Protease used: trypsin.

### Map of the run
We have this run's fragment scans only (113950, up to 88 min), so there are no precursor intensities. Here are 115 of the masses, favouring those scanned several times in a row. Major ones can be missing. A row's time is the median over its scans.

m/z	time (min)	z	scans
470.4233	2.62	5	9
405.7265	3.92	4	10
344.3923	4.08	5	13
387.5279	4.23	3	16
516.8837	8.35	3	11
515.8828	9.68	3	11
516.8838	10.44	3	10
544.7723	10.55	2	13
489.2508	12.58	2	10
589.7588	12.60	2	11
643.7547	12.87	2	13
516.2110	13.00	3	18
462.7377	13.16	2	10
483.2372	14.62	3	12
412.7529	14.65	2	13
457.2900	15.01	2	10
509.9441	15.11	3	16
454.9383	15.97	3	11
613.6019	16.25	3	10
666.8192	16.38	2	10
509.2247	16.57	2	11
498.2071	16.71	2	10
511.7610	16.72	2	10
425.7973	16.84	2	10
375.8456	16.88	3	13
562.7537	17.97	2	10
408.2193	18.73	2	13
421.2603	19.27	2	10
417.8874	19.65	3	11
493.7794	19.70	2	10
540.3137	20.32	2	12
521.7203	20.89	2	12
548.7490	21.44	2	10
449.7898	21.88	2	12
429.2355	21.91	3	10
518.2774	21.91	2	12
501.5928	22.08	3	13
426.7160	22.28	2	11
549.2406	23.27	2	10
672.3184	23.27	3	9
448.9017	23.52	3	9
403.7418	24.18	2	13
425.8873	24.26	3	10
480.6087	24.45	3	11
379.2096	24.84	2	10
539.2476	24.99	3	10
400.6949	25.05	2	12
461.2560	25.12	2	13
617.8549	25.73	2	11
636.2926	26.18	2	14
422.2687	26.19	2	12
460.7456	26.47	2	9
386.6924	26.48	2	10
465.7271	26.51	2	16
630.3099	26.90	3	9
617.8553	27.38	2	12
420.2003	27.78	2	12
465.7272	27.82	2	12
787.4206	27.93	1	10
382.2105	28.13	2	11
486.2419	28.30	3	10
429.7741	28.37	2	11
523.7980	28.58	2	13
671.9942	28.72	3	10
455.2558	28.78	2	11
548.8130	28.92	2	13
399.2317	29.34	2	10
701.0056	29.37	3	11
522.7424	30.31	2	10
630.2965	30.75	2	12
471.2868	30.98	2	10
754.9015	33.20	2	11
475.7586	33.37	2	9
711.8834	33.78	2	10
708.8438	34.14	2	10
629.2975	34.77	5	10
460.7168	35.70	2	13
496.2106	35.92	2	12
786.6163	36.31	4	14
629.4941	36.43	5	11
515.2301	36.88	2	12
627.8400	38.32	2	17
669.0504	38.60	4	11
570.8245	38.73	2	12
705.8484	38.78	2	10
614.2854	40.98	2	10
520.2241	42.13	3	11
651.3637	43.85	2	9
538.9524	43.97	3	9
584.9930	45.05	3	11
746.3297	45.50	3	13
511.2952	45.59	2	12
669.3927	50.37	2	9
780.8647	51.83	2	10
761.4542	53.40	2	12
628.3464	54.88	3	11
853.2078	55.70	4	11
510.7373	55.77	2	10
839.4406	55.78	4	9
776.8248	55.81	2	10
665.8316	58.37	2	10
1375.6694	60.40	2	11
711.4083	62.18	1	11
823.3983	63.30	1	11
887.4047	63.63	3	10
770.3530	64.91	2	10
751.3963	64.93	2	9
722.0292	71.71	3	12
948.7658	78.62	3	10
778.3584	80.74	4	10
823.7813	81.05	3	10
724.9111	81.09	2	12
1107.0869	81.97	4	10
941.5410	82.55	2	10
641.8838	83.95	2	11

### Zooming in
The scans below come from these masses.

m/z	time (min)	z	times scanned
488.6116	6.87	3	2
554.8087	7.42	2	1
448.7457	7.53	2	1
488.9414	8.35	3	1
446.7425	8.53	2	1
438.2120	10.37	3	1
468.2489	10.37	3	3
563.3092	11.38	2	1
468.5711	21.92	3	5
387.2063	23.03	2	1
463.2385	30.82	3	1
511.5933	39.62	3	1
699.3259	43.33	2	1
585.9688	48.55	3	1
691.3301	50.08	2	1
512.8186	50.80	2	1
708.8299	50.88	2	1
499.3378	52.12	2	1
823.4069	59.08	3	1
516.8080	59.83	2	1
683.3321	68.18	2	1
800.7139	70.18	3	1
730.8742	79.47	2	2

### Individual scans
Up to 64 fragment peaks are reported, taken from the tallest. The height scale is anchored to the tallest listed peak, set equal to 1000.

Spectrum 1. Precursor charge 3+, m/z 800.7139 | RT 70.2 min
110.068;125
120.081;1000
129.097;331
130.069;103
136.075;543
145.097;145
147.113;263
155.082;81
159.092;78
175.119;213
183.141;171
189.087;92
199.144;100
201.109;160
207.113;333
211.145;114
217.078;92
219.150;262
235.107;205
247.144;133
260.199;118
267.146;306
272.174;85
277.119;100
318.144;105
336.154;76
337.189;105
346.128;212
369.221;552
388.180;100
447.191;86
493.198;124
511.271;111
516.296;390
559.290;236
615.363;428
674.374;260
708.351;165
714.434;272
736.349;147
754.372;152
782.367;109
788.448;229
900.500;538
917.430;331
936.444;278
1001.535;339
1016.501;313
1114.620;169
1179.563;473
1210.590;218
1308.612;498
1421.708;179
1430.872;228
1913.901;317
Matched peaks: y1 (147.113); y5++ (337.189); y7 (917.430); y8 (1016.501); y9 (1179.563); y10 (1308.612); y11 (1421.708); y15 (1913.901); b4 (388.180); b2-H2O (155.082); a2 (145.097); imm F (120.081); imm Y (136.075)
Suggested sequence: ATNTVSEEFIEYVEDHELFK (probable)

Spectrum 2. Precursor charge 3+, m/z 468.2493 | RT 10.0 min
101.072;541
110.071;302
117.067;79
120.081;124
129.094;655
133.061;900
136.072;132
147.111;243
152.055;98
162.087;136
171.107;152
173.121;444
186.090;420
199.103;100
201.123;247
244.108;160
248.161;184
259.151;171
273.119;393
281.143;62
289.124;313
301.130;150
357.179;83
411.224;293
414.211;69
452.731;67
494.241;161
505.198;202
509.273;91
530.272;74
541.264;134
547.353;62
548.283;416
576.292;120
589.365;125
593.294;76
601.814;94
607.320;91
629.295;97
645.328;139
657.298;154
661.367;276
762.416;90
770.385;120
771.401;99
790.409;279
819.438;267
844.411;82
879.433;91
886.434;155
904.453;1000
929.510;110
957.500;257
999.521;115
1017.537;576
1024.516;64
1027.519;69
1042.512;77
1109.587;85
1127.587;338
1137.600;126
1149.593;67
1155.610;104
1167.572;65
Matched peaks: y1 (147.111); y2 (248.161); y3 (411.224); y4 (548.283); y5 (661.367); y6 (790.409); y7 (904.453); y7++ (452.731); y8 (1017.537); y8++ (509.273); y10++ (601.814); y11++ (645.328); b2 (201.123); y4-H2O (530.272); y7-H2O (886.434); y8-H2O (999.521); y9-H2O (1127.587); y10-NH3++ (593.294); internal SGQ (273.119); internal INE (357.179); internal LHY (414.211); imm Q (101.072); imm H (110.071)
Suggested sequence: ISGQINELHYTK (confident)

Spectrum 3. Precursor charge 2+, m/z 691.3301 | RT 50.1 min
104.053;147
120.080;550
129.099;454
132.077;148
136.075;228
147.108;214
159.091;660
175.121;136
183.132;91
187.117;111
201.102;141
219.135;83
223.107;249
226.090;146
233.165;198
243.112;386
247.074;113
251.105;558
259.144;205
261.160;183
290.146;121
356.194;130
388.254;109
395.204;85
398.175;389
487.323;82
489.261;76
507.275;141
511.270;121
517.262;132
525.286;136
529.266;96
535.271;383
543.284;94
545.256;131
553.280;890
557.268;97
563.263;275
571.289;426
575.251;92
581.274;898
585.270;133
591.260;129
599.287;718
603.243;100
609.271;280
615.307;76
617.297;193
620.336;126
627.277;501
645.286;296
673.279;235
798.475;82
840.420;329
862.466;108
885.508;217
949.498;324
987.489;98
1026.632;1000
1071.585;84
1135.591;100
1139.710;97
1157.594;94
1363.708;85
Matched peaks: y3 (388.254); y4 (487.323); y7 (862.466); y8 (949.498); b2 (247.074); y7-CH4SO (798.475); y8-CH4SO (885.508); y9-CH4SO (1071.585); y10-NH3++ (617.297); imm M (104.053); imm W (159.091)
Suggested sequence: MDWSDM(+15.99)LVQLK (probable)

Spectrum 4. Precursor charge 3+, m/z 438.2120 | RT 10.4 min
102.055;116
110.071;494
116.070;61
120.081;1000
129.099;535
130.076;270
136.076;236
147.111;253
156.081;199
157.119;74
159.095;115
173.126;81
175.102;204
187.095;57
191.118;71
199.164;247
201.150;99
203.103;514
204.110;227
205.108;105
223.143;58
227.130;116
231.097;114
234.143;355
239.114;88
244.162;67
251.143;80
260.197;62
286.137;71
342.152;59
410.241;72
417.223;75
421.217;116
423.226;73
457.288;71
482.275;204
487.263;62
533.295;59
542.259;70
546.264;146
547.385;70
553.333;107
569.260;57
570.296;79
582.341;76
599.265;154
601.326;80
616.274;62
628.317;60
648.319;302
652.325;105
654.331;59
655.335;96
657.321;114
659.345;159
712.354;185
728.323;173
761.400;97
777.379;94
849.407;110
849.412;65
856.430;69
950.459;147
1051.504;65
Matched peaks: y1 (147.111); y2 (234.143); y5 (599.265); y6 (712.354); y7 (849.412); y8 (950.459); y9 (1051.504); imm H (110.071); imm F (120.081); imm Y (136.076)
Suggested sequence: NFTTHLSYDSK (confident)

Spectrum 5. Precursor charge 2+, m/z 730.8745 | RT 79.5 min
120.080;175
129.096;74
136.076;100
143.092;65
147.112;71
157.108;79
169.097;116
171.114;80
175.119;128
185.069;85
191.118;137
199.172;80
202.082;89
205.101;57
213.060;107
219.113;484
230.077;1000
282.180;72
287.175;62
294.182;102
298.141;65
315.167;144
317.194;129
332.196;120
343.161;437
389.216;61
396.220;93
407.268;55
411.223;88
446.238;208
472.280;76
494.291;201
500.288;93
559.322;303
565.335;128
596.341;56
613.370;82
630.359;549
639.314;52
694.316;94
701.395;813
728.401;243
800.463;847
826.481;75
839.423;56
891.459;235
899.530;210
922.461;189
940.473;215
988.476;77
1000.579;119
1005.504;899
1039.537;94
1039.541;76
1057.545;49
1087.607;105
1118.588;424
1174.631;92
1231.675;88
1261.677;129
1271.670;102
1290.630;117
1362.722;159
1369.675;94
Matched peaks: y1 (147.112); y2 (294.182); y3 (407.268); y4 (494.291); y5 (565.335); y6 (728.401); y7 (891.459); y7++ (446.238); y8 (1005.504); y9 (1118.588); y10 (1231.675); b2 (230.077); b3 (343.161); y8-NH3 (988.476); a2 (202.082); a3 (315.167); imm F (120.080); imm Y (136.076)
Suggested sequence: DNLINYYASLFK (confident)
Further peaks fit a co-eluting peptide: FAIPAINVTSSSTVVAALEAAR/3 at m/z 730.07, with y1 (175.119); b2 (219.113); y3 (317.194); b3 (332.196); b5 (500.288); y5 (559.322); b6 (613.370); y6 (630.359); y7 (701.395); y8 (800.463); b8 (826.481); y9 (899.530); y10 (1000.579); y11 (1087.607); y13 (1261.677); y14 (1362.722)

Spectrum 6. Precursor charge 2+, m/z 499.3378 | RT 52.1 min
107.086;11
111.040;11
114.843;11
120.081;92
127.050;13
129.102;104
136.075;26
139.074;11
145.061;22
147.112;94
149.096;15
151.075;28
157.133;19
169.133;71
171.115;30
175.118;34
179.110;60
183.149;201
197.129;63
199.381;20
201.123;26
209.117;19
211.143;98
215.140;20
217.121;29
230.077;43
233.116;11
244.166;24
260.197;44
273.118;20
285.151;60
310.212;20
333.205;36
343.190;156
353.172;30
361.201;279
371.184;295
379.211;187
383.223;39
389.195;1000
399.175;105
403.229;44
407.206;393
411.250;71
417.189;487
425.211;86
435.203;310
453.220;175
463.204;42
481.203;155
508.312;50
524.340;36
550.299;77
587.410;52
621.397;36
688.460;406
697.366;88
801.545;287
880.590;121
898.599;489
Matched peaks: y1 (147.112); y2 (260.197); y5 (587.410); y6 (688.460); y7 (801.545); y8 (898.599); b2 (197.129); b3 (310.212); b5 (524.340); y1-H2O (129.102); y8-H2O (880.590); a2 (169.133)
Suggested sequence: VPLTLTLLK (confident)

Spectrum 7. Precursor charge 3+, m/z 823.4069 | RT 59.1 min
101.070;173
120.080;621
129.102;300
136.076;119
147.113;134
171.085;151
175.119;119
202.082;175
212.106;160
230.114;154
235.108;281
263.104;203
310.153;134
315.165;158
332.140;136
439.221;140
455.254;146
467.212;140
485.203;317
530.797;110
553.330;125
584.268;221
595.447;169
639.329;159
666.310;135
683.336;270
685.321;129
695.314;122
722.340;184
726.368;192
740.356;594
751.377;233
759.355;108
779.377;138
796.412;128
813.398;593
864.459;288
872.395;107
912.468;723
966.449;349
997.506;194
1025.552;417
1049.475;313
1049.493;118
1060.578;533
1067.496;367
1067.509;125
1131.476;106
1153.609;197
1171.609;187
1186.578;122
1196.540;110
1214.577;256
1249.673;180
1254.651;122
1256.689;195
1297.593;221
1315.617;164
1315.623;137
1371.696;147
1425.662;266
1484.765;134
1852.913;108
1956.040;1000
Matched peaks: y1 (147.113); y3 (439.221); y5 (639.329); y6 (726.368); y7 (813.398); y8 (912.468); y9 (1025.552); y10 (1153.609); y11 (1254.651); b6 (740.356); b8 (966.449); b9 (1067.496); b10 (1214.577); b11 (1315.617); b12++ (722.340); y1-H2O (129.102); y13-H2O (1484.765); b9-H2O (1049.493); b11-H2O (1297.593); b12-H2O (1425.662); a10 (1186.578); internal TQ (230.114); imm Q (101.070); imm F (120.080); imm Y (136.076)
Suggested sequence: EDRPIEPETFTQLVSSSLYEK (probable)

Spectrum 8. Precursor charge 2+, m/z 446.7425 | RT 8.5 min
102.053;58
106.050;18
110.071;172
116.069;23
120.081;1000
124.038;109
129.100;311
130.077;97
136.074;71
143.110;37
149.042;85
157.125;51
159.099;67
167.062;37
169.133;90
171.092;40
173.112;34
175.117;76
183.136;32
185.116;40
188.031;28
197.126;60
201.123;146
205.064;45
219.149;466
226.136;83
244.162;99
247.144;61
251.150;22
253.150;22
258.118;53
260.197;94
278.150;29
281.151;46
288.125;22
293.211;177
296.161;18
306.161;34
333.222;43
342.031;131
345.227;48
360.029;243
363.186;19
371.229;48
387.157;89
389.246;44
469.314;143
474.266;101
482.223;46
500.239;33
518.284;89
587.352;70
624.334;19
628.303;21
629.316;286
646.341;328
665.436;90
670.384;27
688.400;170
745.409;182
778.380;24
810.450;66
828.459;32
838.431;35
Matched peaks: y2 (260.197); y4 (518.284); y5 (646.341); y6 (745.409); b2 (247.144); y3-H2O (371.229); y5-NH3 (629.316); a2 (219.149); internal QEEL (500.239); imm F (120.081)
Suggested sequence: FVQEELK (confident)

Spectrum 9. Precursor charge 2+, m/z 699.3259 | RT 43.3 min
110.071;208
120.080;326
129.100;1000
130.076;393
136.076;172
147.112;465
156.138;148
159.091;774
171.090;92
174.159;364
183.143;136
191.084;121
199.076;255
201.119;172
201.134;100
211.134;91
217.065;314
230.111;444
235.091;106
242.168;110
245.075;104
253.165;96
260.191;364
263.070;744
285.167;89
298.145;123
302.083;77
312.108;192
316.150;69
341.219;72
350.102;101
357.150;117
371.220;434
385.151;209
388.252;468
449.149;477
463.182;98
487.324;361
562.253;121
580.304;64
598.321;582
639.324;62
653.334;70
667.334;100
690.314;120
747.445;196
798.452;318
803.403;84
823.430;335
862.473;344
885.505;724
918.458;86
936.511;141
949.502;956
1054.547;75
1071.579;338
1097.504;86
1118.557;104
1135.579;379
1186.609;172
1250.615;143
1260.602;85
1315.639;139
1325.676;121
Against scan 3, the neutral mass is about 15.99 Da heavier. Recurring here: that scan's y3, y4, y7 and y8. Shifted by that mass: scan 3's b2 to 263.070.
Matched peaks: y1 (147.112); y3 (388.252); y4 (487.324); y6 (747.445); y7 (862.473); y8 (949.502); y9 (1135.579); y10 (1250.615); b2 (263.070); b3 (449.149); y8-CH4SO (885.505); y9-CH4SO (1071.579); y9-NH3 (1118.557); y10-CH4SO (1186.609); b3-CH4SO (385.151); precursor-H2O++ (690.314); internal LVQ (341.219); internal SDM(+15.99) (350.102); imm W (159.091)
Suggested sequence: M(+15.99)DWSDM(+15.99)LVQLK (confident)

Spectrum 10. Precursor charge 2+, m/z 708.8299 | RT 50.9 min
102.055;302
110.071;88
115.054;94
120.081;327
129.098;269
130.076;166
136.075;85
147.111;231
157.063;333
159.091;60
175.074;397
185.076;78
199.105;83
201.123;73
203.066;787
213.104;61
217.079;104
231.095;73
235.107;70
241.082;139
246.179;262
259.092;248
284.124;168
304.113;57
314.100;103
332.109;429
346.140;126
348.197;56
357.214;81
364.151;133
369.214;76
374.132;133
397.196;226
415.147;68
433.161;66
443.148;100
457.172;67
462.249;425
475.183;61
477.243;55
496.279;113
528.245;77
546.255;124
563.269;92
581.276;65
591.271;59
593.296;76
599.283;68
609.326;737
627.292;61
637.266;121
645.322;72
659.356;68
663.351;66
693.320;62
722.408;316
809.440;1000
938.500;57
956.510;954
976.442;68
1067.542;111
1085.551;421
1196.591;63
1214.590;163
Matched peaks: y1 (147.111); y2 (246.179); y5 (609.326); y6 (722.408); y7 (809.440); y8 (956.510); y9 (1085.551); y10 (1214.590); b2 (203.066); b3 (332.109); y3-H2O (357.214); y8-H2O (938.500); y9-H2O (1067.542); y10-H2O (1196.591); y10-NH3++ (599.283); b3-H2O (314.100); a3 (304.113); internal SI (201.123); internal EE-CO (231.095); internal FS (235.107); internal EE-H2O (241.082); internal EE (259.092); internal EFS-H2O (346.140); internal EFS (364.151); imm E (102.055); imm F (120.081)
Suggested sequence: SDEEFSIFSEVK (confident)

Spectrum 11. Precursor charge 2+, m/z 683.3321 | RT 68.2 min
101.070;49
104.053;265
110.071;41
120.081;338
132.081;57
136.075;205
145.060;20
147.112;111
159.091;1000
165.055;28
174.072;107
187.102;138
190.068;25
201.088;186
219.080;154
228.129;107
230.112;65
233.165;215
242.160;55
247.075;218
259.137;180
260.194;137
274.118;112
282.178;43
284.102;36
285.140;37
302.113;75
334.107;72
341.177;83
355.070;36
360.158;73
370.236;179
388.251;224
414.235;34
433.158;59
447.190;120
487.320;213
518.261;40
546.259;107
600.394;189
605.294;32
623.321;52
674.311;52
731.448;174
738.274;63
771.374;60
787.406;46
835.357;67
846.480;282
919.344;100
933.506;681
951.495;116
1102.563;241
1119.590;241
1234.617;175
Against scan 3, the neutral mass is about 16.00 Da lighter. Recurring here: that scan's b2, y3 and y4. Shifted by that mass: scan 3's y7 to 846.480, y8 to 933.506.
Matched peaks: y1 (147.112); y2 (260.194); y3 (388.251); y4 (487.320); y6 (731.448); y7 (846.480); y8 (933.506); y9 (1119.590); y10 (1234.617); b2 (247.075); b3 (433.158); y9-NH3 (1102.563); a2 (219.080); internal WS (274.118); internal DW (302.113); internal SDM (334.107); internal DML (360.158); internal SDML (447.190); imm Q (101.070); imm M (104.053); imm W (159.091)
Suggested sequence: MDWSDMLVQLK (confident)

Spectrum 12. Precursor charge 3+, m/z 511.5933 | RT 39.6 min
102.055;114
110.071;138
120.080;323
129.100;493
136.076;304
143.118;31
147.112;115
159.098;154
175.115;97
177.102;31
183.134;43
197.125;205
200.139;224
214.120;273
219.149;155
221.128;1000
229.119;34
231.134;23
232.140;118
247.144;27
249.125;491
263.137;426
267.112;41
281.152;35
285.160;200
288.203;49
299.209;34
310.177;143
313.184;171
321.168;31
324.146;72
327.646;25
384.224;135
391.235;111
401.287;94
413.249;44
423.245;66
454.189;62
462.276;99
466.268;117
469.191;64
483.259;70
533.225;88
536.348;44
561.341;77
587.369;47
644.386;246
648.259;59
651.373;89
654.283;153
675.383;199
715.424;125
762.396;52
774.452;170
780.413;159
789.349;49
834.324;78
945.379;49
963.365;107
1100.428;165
Matched peaks: y2 (288.203); y3 (401.287); y4 (587.369); y5 (644.386); y6 (715.424); b6 (654.283); b6++ (327.646); imm H (110.071); imm Y (136.076)
Suggested sequence: TVHSNDYAGWLLR isolated at M+1 (probable)

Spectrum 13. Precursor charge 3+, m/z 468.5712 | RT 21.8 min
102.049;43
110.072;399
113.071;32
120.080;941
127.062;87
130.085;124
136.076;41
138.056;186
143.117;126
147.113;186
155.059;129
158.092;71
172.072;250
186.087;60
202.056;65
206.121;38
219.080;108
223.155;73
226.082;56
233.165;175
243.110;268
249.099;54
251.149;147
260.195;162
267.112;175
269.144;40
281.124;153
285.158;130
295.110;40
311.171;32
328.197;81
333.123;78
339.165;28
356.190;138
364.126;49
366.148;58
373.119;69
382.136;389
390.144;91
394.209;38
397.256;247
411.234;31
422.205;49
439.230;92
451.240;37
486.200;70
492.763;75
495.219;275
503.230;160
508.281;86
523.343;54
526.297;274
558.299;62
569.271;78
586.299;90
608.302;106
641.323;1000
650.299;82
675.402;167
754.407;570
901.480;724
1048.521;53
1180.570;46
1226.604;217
Matched peaks: y1 (147.113); y2 (260.195); y3 (397.256); y4 (526.297); y5 (641.323); y6 (754.407); y7 (901.480); y7++ (451.240); y8 (1048.521); b3 (285.158); b4 (356.190); b5 (503.230); b6 (650.299); y1-NH3 (130.085); y4-H2O (508.281); y10-H2O++ (608.302); b4-NH3 (339.165); b5-CH4SO (439.230); b5-NH3 (486.200); b6-CH4SO (586.299); a2 (143.117); a4 (328.197); internal NA-CO (158.092); internal GN (172.072); internal NA (186.087); internal AM(+15.99) (219.080); internal HL-CO (223.155); internal GNA (243.110); internal HL (251.149); internal M(+15.99)F (295.110); internal NAM(+15.99) (333.123); internal DEH-H2O (364.126); internal AM(+15.99)F (366.148); internal DEH (382.136); internal GNAM(+15.99) (390.144); internal IDEH (495.219); imm H (110.072); imm F (120.080)
Suggested sequence: LGNAM(+15.99)FIDEHLK (confident)

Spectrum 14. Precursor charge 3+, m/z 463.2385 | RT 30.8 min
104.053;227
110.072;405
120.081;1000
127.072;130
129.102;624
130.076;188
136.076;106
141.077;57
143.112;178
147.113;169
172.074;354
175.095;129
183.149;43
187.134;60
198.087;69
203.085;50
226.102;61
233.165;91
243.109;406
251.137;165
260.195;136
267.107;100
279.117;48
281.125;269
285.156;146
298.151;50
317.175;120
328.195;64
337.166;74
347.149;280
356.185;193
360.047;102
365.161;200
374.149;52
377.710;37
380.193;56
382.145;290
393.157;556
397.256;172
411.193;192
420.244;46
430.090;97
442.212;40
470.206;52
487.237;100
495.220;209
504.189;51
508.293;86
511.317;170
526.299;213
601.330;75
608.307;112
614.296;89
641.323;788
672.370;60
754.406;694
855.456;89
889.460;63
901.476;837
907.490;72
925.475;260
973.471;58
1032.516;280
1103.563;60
Relative to scan 13, this peptide measures about 16.00 Da lighter. Shared peaks include scan 13's b3, y1, y2, y3, y4, y5, y6 and y7. Shifted by that mass: that scan's b5 to 487.237, y8 to 1032.516.
Matched peaks: y1 (147.113); y2 (260.195); y3 (397.256); y4 (526.299); y5 (641.323); y6 (754.406); y6++ (377.710); y7 (901.476); y8 (1032.516); y9 (1103.563); b3 (285.156); b5 (487.237); y1-H2O (129.102); y4-H2O (508.293); b5-NH3 (470.206); internal AM (203.085); internal GNA (243.109); internal EH (267.107); internal MF (279.117); internal GNAM (374.149); internal EHL (380.193); internal IDEH (495.220); imm M (104.053); imm H (110.072); imm F (120.081)
Suggested sequence: LGNAMFIDEHLK (confident)

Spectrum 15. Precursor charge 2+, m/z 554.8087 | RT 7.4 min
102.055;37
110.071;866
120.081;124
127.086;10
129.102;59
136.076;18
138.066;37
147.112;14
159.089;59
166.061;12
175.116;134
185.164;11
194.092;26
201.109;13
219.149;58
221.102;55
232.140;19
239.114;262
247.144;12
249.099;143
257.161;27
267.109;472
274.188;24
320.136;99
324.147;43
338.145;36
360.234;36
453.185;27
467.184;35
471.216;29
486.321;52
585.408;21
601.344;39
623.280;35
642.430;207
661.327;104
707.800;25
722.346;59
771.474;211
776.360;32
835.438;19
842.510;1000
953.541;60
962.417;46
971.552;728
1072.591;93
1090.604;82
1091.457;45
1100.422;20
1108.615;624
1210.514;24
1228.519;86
Matched peaks: y1 (175.116); y2 (274.188); y5 (585.408); y6 (642.430); y7 (771.474); y8 (842.510); y9 (971.552); b2 (267.109); b3 (338.145); b4 (467.184); b6 (623.280); b7 (722.346); b8 (835.438); y2-NH3 (257.161); y9-H2O (953.541); b2-H2O (249.099); b3-H2O (320.136); a2 (239.114); precursor (1108.615); imm E (102.055); imm H (110.071)
Suggested sequence: HEAEGVVIVR (confident)

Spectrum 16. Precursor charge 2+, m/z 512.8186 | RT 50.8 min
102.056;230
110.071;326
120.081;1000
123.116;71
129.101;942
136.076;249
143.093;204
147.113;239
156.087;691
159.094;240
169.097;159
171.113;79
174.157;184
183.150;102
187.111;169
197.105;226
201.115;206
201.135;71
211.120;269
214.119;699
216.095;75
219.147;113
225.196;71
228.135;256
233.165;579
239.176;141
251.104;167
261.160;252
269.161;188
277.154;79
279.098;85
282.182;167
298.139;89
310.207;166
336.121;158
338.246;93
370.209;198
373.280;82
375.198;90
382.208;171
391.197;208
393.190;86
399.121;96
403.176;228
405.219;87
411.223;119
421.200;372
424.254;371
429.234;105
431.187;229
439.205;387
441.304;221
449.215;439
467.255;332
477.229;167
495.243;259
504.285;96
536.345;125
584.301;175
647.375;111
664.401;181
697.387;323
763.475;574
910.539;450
Matched peaks: y1 (147.113); y3 (373.280); y4 (536.345); y5 (664.401); y6 (763.475); y7 (910.539); b2 (261.160); y1-H2O (129.101); y5-NH3 (647.375); a2 (233.165); internal VQY (391.197); imm F (120.081); imm Y (136.076)
Suggested sequence: IFVQYLLK isolated at M+1 (confident)

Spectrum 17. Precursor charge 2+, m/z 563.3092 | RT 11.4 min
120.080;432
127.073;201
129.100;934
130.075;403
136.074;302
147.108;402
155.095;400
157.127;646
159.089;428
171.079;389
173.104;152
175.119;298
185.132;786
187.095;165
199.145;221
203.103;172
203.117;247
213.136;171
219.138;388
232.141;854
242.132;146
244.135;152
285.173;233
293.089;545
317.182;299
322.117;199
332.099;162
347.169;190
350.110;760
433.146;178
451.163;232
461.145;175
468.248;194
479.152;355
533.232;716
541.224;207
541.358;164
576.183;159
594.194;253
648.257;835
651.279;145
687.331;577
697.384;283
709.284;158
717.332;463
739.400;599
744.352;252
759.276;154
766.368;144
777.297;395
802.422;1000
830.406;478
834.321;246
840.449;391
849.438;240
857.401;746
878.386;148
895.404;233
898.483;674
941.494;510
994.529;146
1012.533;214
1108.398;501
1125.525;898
Matched peaks: y4 (468.248); y7 (739.400); y8 (840.449); y9 (941.494); y10 (1012.533); y10-H2O (994.529); imm Y (136.074)
Suggested sequence: LATTGTLSYAK (probable)

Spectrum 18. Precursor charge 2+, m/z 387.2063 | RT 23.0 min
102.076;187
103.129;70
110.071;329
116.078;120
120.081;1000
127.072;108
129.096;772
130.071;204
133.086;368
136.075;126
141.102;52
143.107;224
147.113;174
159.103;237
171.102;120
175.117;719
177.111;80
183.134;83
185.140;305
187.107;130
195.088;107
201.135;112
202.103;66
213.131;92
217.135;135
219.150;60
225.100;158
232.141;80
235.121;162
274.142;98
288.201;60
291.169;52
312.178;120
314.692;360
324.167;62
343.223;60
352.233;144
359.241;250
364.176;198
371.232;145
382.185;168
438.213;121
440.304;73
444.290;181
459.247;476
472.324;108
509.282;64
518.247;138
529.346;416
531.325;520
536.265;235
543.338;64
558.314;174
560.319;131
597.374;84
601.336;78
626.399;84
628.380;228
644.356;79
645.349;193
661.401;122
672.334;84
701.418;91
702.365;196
Matched peaks: y1 (175.117); y2 (312.178); y3 (459.247); y4 (558.314); y5 (645.349); y6 (702.365); imm H (110.071); imm F (120.081)
Suggested sequence: AGSVFHR (confident)

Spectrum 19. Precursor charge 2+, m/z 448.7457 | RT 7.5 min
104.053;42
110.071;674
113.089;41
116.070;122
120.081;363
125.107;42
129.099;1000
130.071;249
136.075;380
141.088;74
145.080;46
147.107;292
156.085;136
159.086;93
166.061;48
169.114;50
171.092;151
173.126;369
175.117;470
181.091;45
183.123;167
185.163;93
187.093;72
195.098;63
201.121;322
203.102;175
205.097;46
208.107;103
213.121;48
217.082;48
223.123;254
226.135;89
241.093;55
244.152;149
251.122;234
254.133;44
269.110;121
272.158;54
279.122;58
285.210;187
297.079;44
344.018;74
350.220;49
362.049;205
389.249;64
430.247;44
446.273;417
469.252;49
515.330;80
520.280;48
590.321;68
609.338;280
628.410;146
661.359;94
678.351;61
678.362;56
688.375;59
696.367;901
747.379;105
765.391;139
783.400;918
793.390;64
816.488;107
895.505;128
Matched peaks: y1 (175.117); y3 (389.249); y4 (446.273); y5 (609.338); y6 (696.367); y7 (783.400); b2 (201.121); y6-H2O (678.362); y7-H2O (765.391); a2 (173.126); imm Y (136.075)
Suggested sequence: LSSYGTIR (confident)

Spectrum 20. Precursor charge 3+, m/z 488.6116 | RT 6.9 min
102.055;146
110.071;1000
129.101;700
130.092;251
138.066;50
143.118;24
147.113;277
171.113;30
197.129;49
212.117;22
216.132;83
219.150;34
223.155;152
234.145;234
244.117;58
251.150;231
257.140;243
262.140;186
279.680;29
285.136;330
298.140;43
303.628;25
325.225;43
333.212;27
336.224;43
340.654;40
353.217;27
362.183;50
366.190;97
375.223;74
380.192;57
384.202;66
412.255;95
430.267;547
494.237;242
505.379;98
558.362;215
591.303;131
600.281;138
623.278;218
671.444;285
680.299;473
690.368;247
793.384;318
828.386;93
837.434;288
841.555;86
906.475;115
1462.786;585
Matched peaks: y1 (147.113); y2 (234.145); y3 (333.212); y4 (430.267); y5 (558.362); y5++ (279.680); y6 (671.444); y6++ (336.224); y8 (841.555); b2 (251.150); b3 (380.192); b4 (494.237); b5 (623.278); b6 (680.299); b6++ (340.654); b7 (793.384); b8 (906.475); y1-H2O (129.101); y2-H2O (216.132); y4-H2O (412.255); b3-H2O (362.183); b5-NH3++ (303.628); a2 (223.155); internal GI-CO (143.118); internal GI (171.113); internal PV (197.129); internal KPV (325.225); imm E (102.055); imm H (110.071)
Suggested sequence: HLENEGIIKPVSK (confident)

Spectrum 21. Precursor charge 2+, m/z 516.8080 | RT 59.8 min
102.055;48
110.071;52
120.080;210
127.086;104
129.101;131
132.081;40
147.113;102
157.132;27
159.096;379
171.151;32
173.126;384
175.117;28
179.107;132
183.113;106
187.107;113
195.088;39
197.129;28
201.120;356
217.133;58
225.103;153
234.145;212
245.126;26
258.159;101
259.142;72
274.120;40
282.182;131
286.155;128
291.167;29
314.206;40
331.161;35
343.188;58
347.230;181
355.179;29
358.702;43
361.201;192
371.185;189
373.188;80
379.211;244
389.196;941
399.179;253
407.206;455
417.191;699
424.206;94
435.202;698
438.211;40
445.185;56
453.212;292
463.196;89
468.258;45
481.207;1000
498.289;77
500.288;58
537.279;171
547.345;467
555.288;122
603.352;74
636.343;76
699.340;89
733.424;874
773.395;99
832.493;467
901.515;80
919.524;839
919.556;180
Matched peaks: y1 (147.113); y2 (234.145); y3 (347.230); y5 (547.345); y6 (733.424); y7 (832.493); y8 (919.524); b2 (201.120); y1-H2O (129.101); y6-NH3++ (358.702); y8-H2O (901.515); b2-H2O (183.113); b3-H2O (282.182); b4-H2O (468.258); b5-H2O (555.288); a2 (173.126); internal SLL (314.206); internal SVW-H2O (355.179); internal SVW (373.188); internal WSLL (500.288)
Suggested sequence: ISVWSLLSK (confident)
Further peaks fit a co-eluting peptide: SHVNVVVIGHVDSGK/3 at m/z 516.28, with y3 (291.167); b4 (438.211); b5 (537.279); b6 (636.343); y7 (699.340)

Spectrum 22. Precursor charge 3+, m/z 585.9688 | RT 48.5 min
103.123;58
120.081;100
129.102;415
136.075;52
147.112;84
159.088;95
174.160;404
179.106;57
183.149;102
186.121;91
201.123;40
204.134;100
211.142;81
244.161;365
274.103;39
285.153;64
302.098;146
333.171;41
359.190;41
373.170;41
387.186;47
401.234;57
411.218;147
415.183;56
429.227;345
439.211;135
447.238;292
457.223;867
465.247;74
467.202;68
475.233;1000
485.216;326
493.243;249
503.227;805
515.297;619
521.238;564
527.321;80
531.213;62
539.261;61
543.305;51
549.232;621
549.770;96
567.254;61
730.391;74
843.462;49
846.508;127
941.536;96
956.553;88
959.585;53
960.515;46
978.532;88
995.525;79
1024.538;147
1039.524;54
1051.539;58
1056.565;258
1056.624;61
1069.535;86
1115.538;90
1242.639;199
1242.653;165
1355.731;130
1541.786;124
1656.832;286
Matched peaks: y1 (147.112); y2 (204.134); y3 (333.171); y5 (543.305); y8 (941.536); y9 (1056.565); y10 (1242.653); y11 (1355.731); y13 (1541.786); y14 (1656.832); y1-H2O (129.102); y2-H2O (186.121); y4-NH3 (429.227); y9-NH3 (1039.524)
Suggested sequence: VN(+0.98)GELWDLERPLEGK (probable)

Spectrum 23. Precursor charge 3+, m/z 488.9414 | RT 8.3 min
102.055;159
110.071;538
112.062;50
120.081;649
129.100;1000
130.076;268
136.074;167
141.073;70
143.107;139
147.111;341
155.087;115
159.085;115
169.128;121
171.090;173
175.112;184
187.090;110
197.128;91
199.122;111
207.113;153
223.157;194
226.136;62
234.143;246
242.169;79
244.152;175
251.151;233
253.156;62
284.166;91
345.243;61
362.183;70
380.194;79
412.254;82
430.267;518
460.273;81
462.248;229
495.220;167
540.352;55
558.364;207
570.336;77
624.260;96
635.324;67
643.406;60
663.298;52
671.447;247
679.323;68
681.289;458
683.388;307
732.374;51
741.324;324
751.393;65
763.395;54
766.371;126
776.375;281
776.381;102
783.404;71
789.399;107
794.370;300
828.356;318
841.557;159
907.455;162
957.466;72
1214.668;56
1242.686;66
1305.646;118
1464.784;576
Against scan 20, the neutral mass is about 0.99 Da heavier. Recurring here: that scan's b2, b3, y1, y2, y4, y5, y6 and y8. Moved by the same mass: scan 20's b4 to 495.220, b5 to 624.260, b6 to 681.289, b7 to 794.370, b8 to 907.455.
Matched peaks: y1 (147.111); y2 (234.143); y4 (430.267); y5 (558.364); y6 (671.447); y8 (841.557); y11 (1214.668); b2 (251.151); b3 (380.194); b4 (495.220); b5 (624.260); b6 (681.289); b7 (794.370); b8 (907.455); y4-H2O (412.254); y5-H2O (540.352); b3-H2O (362.183); a2 (223.157); a7 (766.371); imm E (102.055); imm H (110.071)
Suggested sequence: HLEN(+0.98)EGIIKPVSK (confident)

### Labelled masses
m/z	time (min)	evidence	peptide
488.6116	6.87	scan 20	HLENEGIIKPVSK
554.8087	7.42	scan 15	HEAEGVVIVR
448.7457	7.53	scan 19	LSSYGTIR
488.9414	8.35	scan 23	HLEN(+0.98)EGIIKPVSK
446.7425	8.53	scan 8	FVQEELK
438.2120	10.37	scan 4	NFTTHLSYDSK
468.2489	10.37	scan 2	ISGQINELHYTK
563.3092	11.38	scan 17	LATTGTLSYAK
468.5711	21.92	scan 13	LGNAM(+15.99)FIDEHLK
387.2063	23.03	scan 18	AGSVFHR
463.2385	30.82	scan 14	LGNAMFIDEHLK
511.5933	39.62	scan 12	TVHSNDYAGWLLR isolated at M+1
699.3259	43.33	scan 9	M(+15.99)DWSDM(+15.99)LVQLK
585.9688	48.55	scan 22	VN(+0.98)GELWDLERPLEGK
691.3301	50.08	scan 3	MDWSDM(+15.99)LVQLK
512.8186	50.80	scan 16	IFVQYLLK isolated at M+1
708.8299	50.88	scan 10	SDEEFSIFSEVK
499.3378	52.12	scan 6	VPLTLTLLK
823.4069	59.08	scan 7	EDRPIEPETFTQLVSSSLYEK
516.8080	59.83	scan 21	ISVWSLLSK
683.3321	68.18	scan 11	MDWSDMLVQLK
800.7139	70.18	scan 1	ATNTVSEEFIEYVEDHELFK
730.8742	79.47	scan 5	DNLINYYASLFK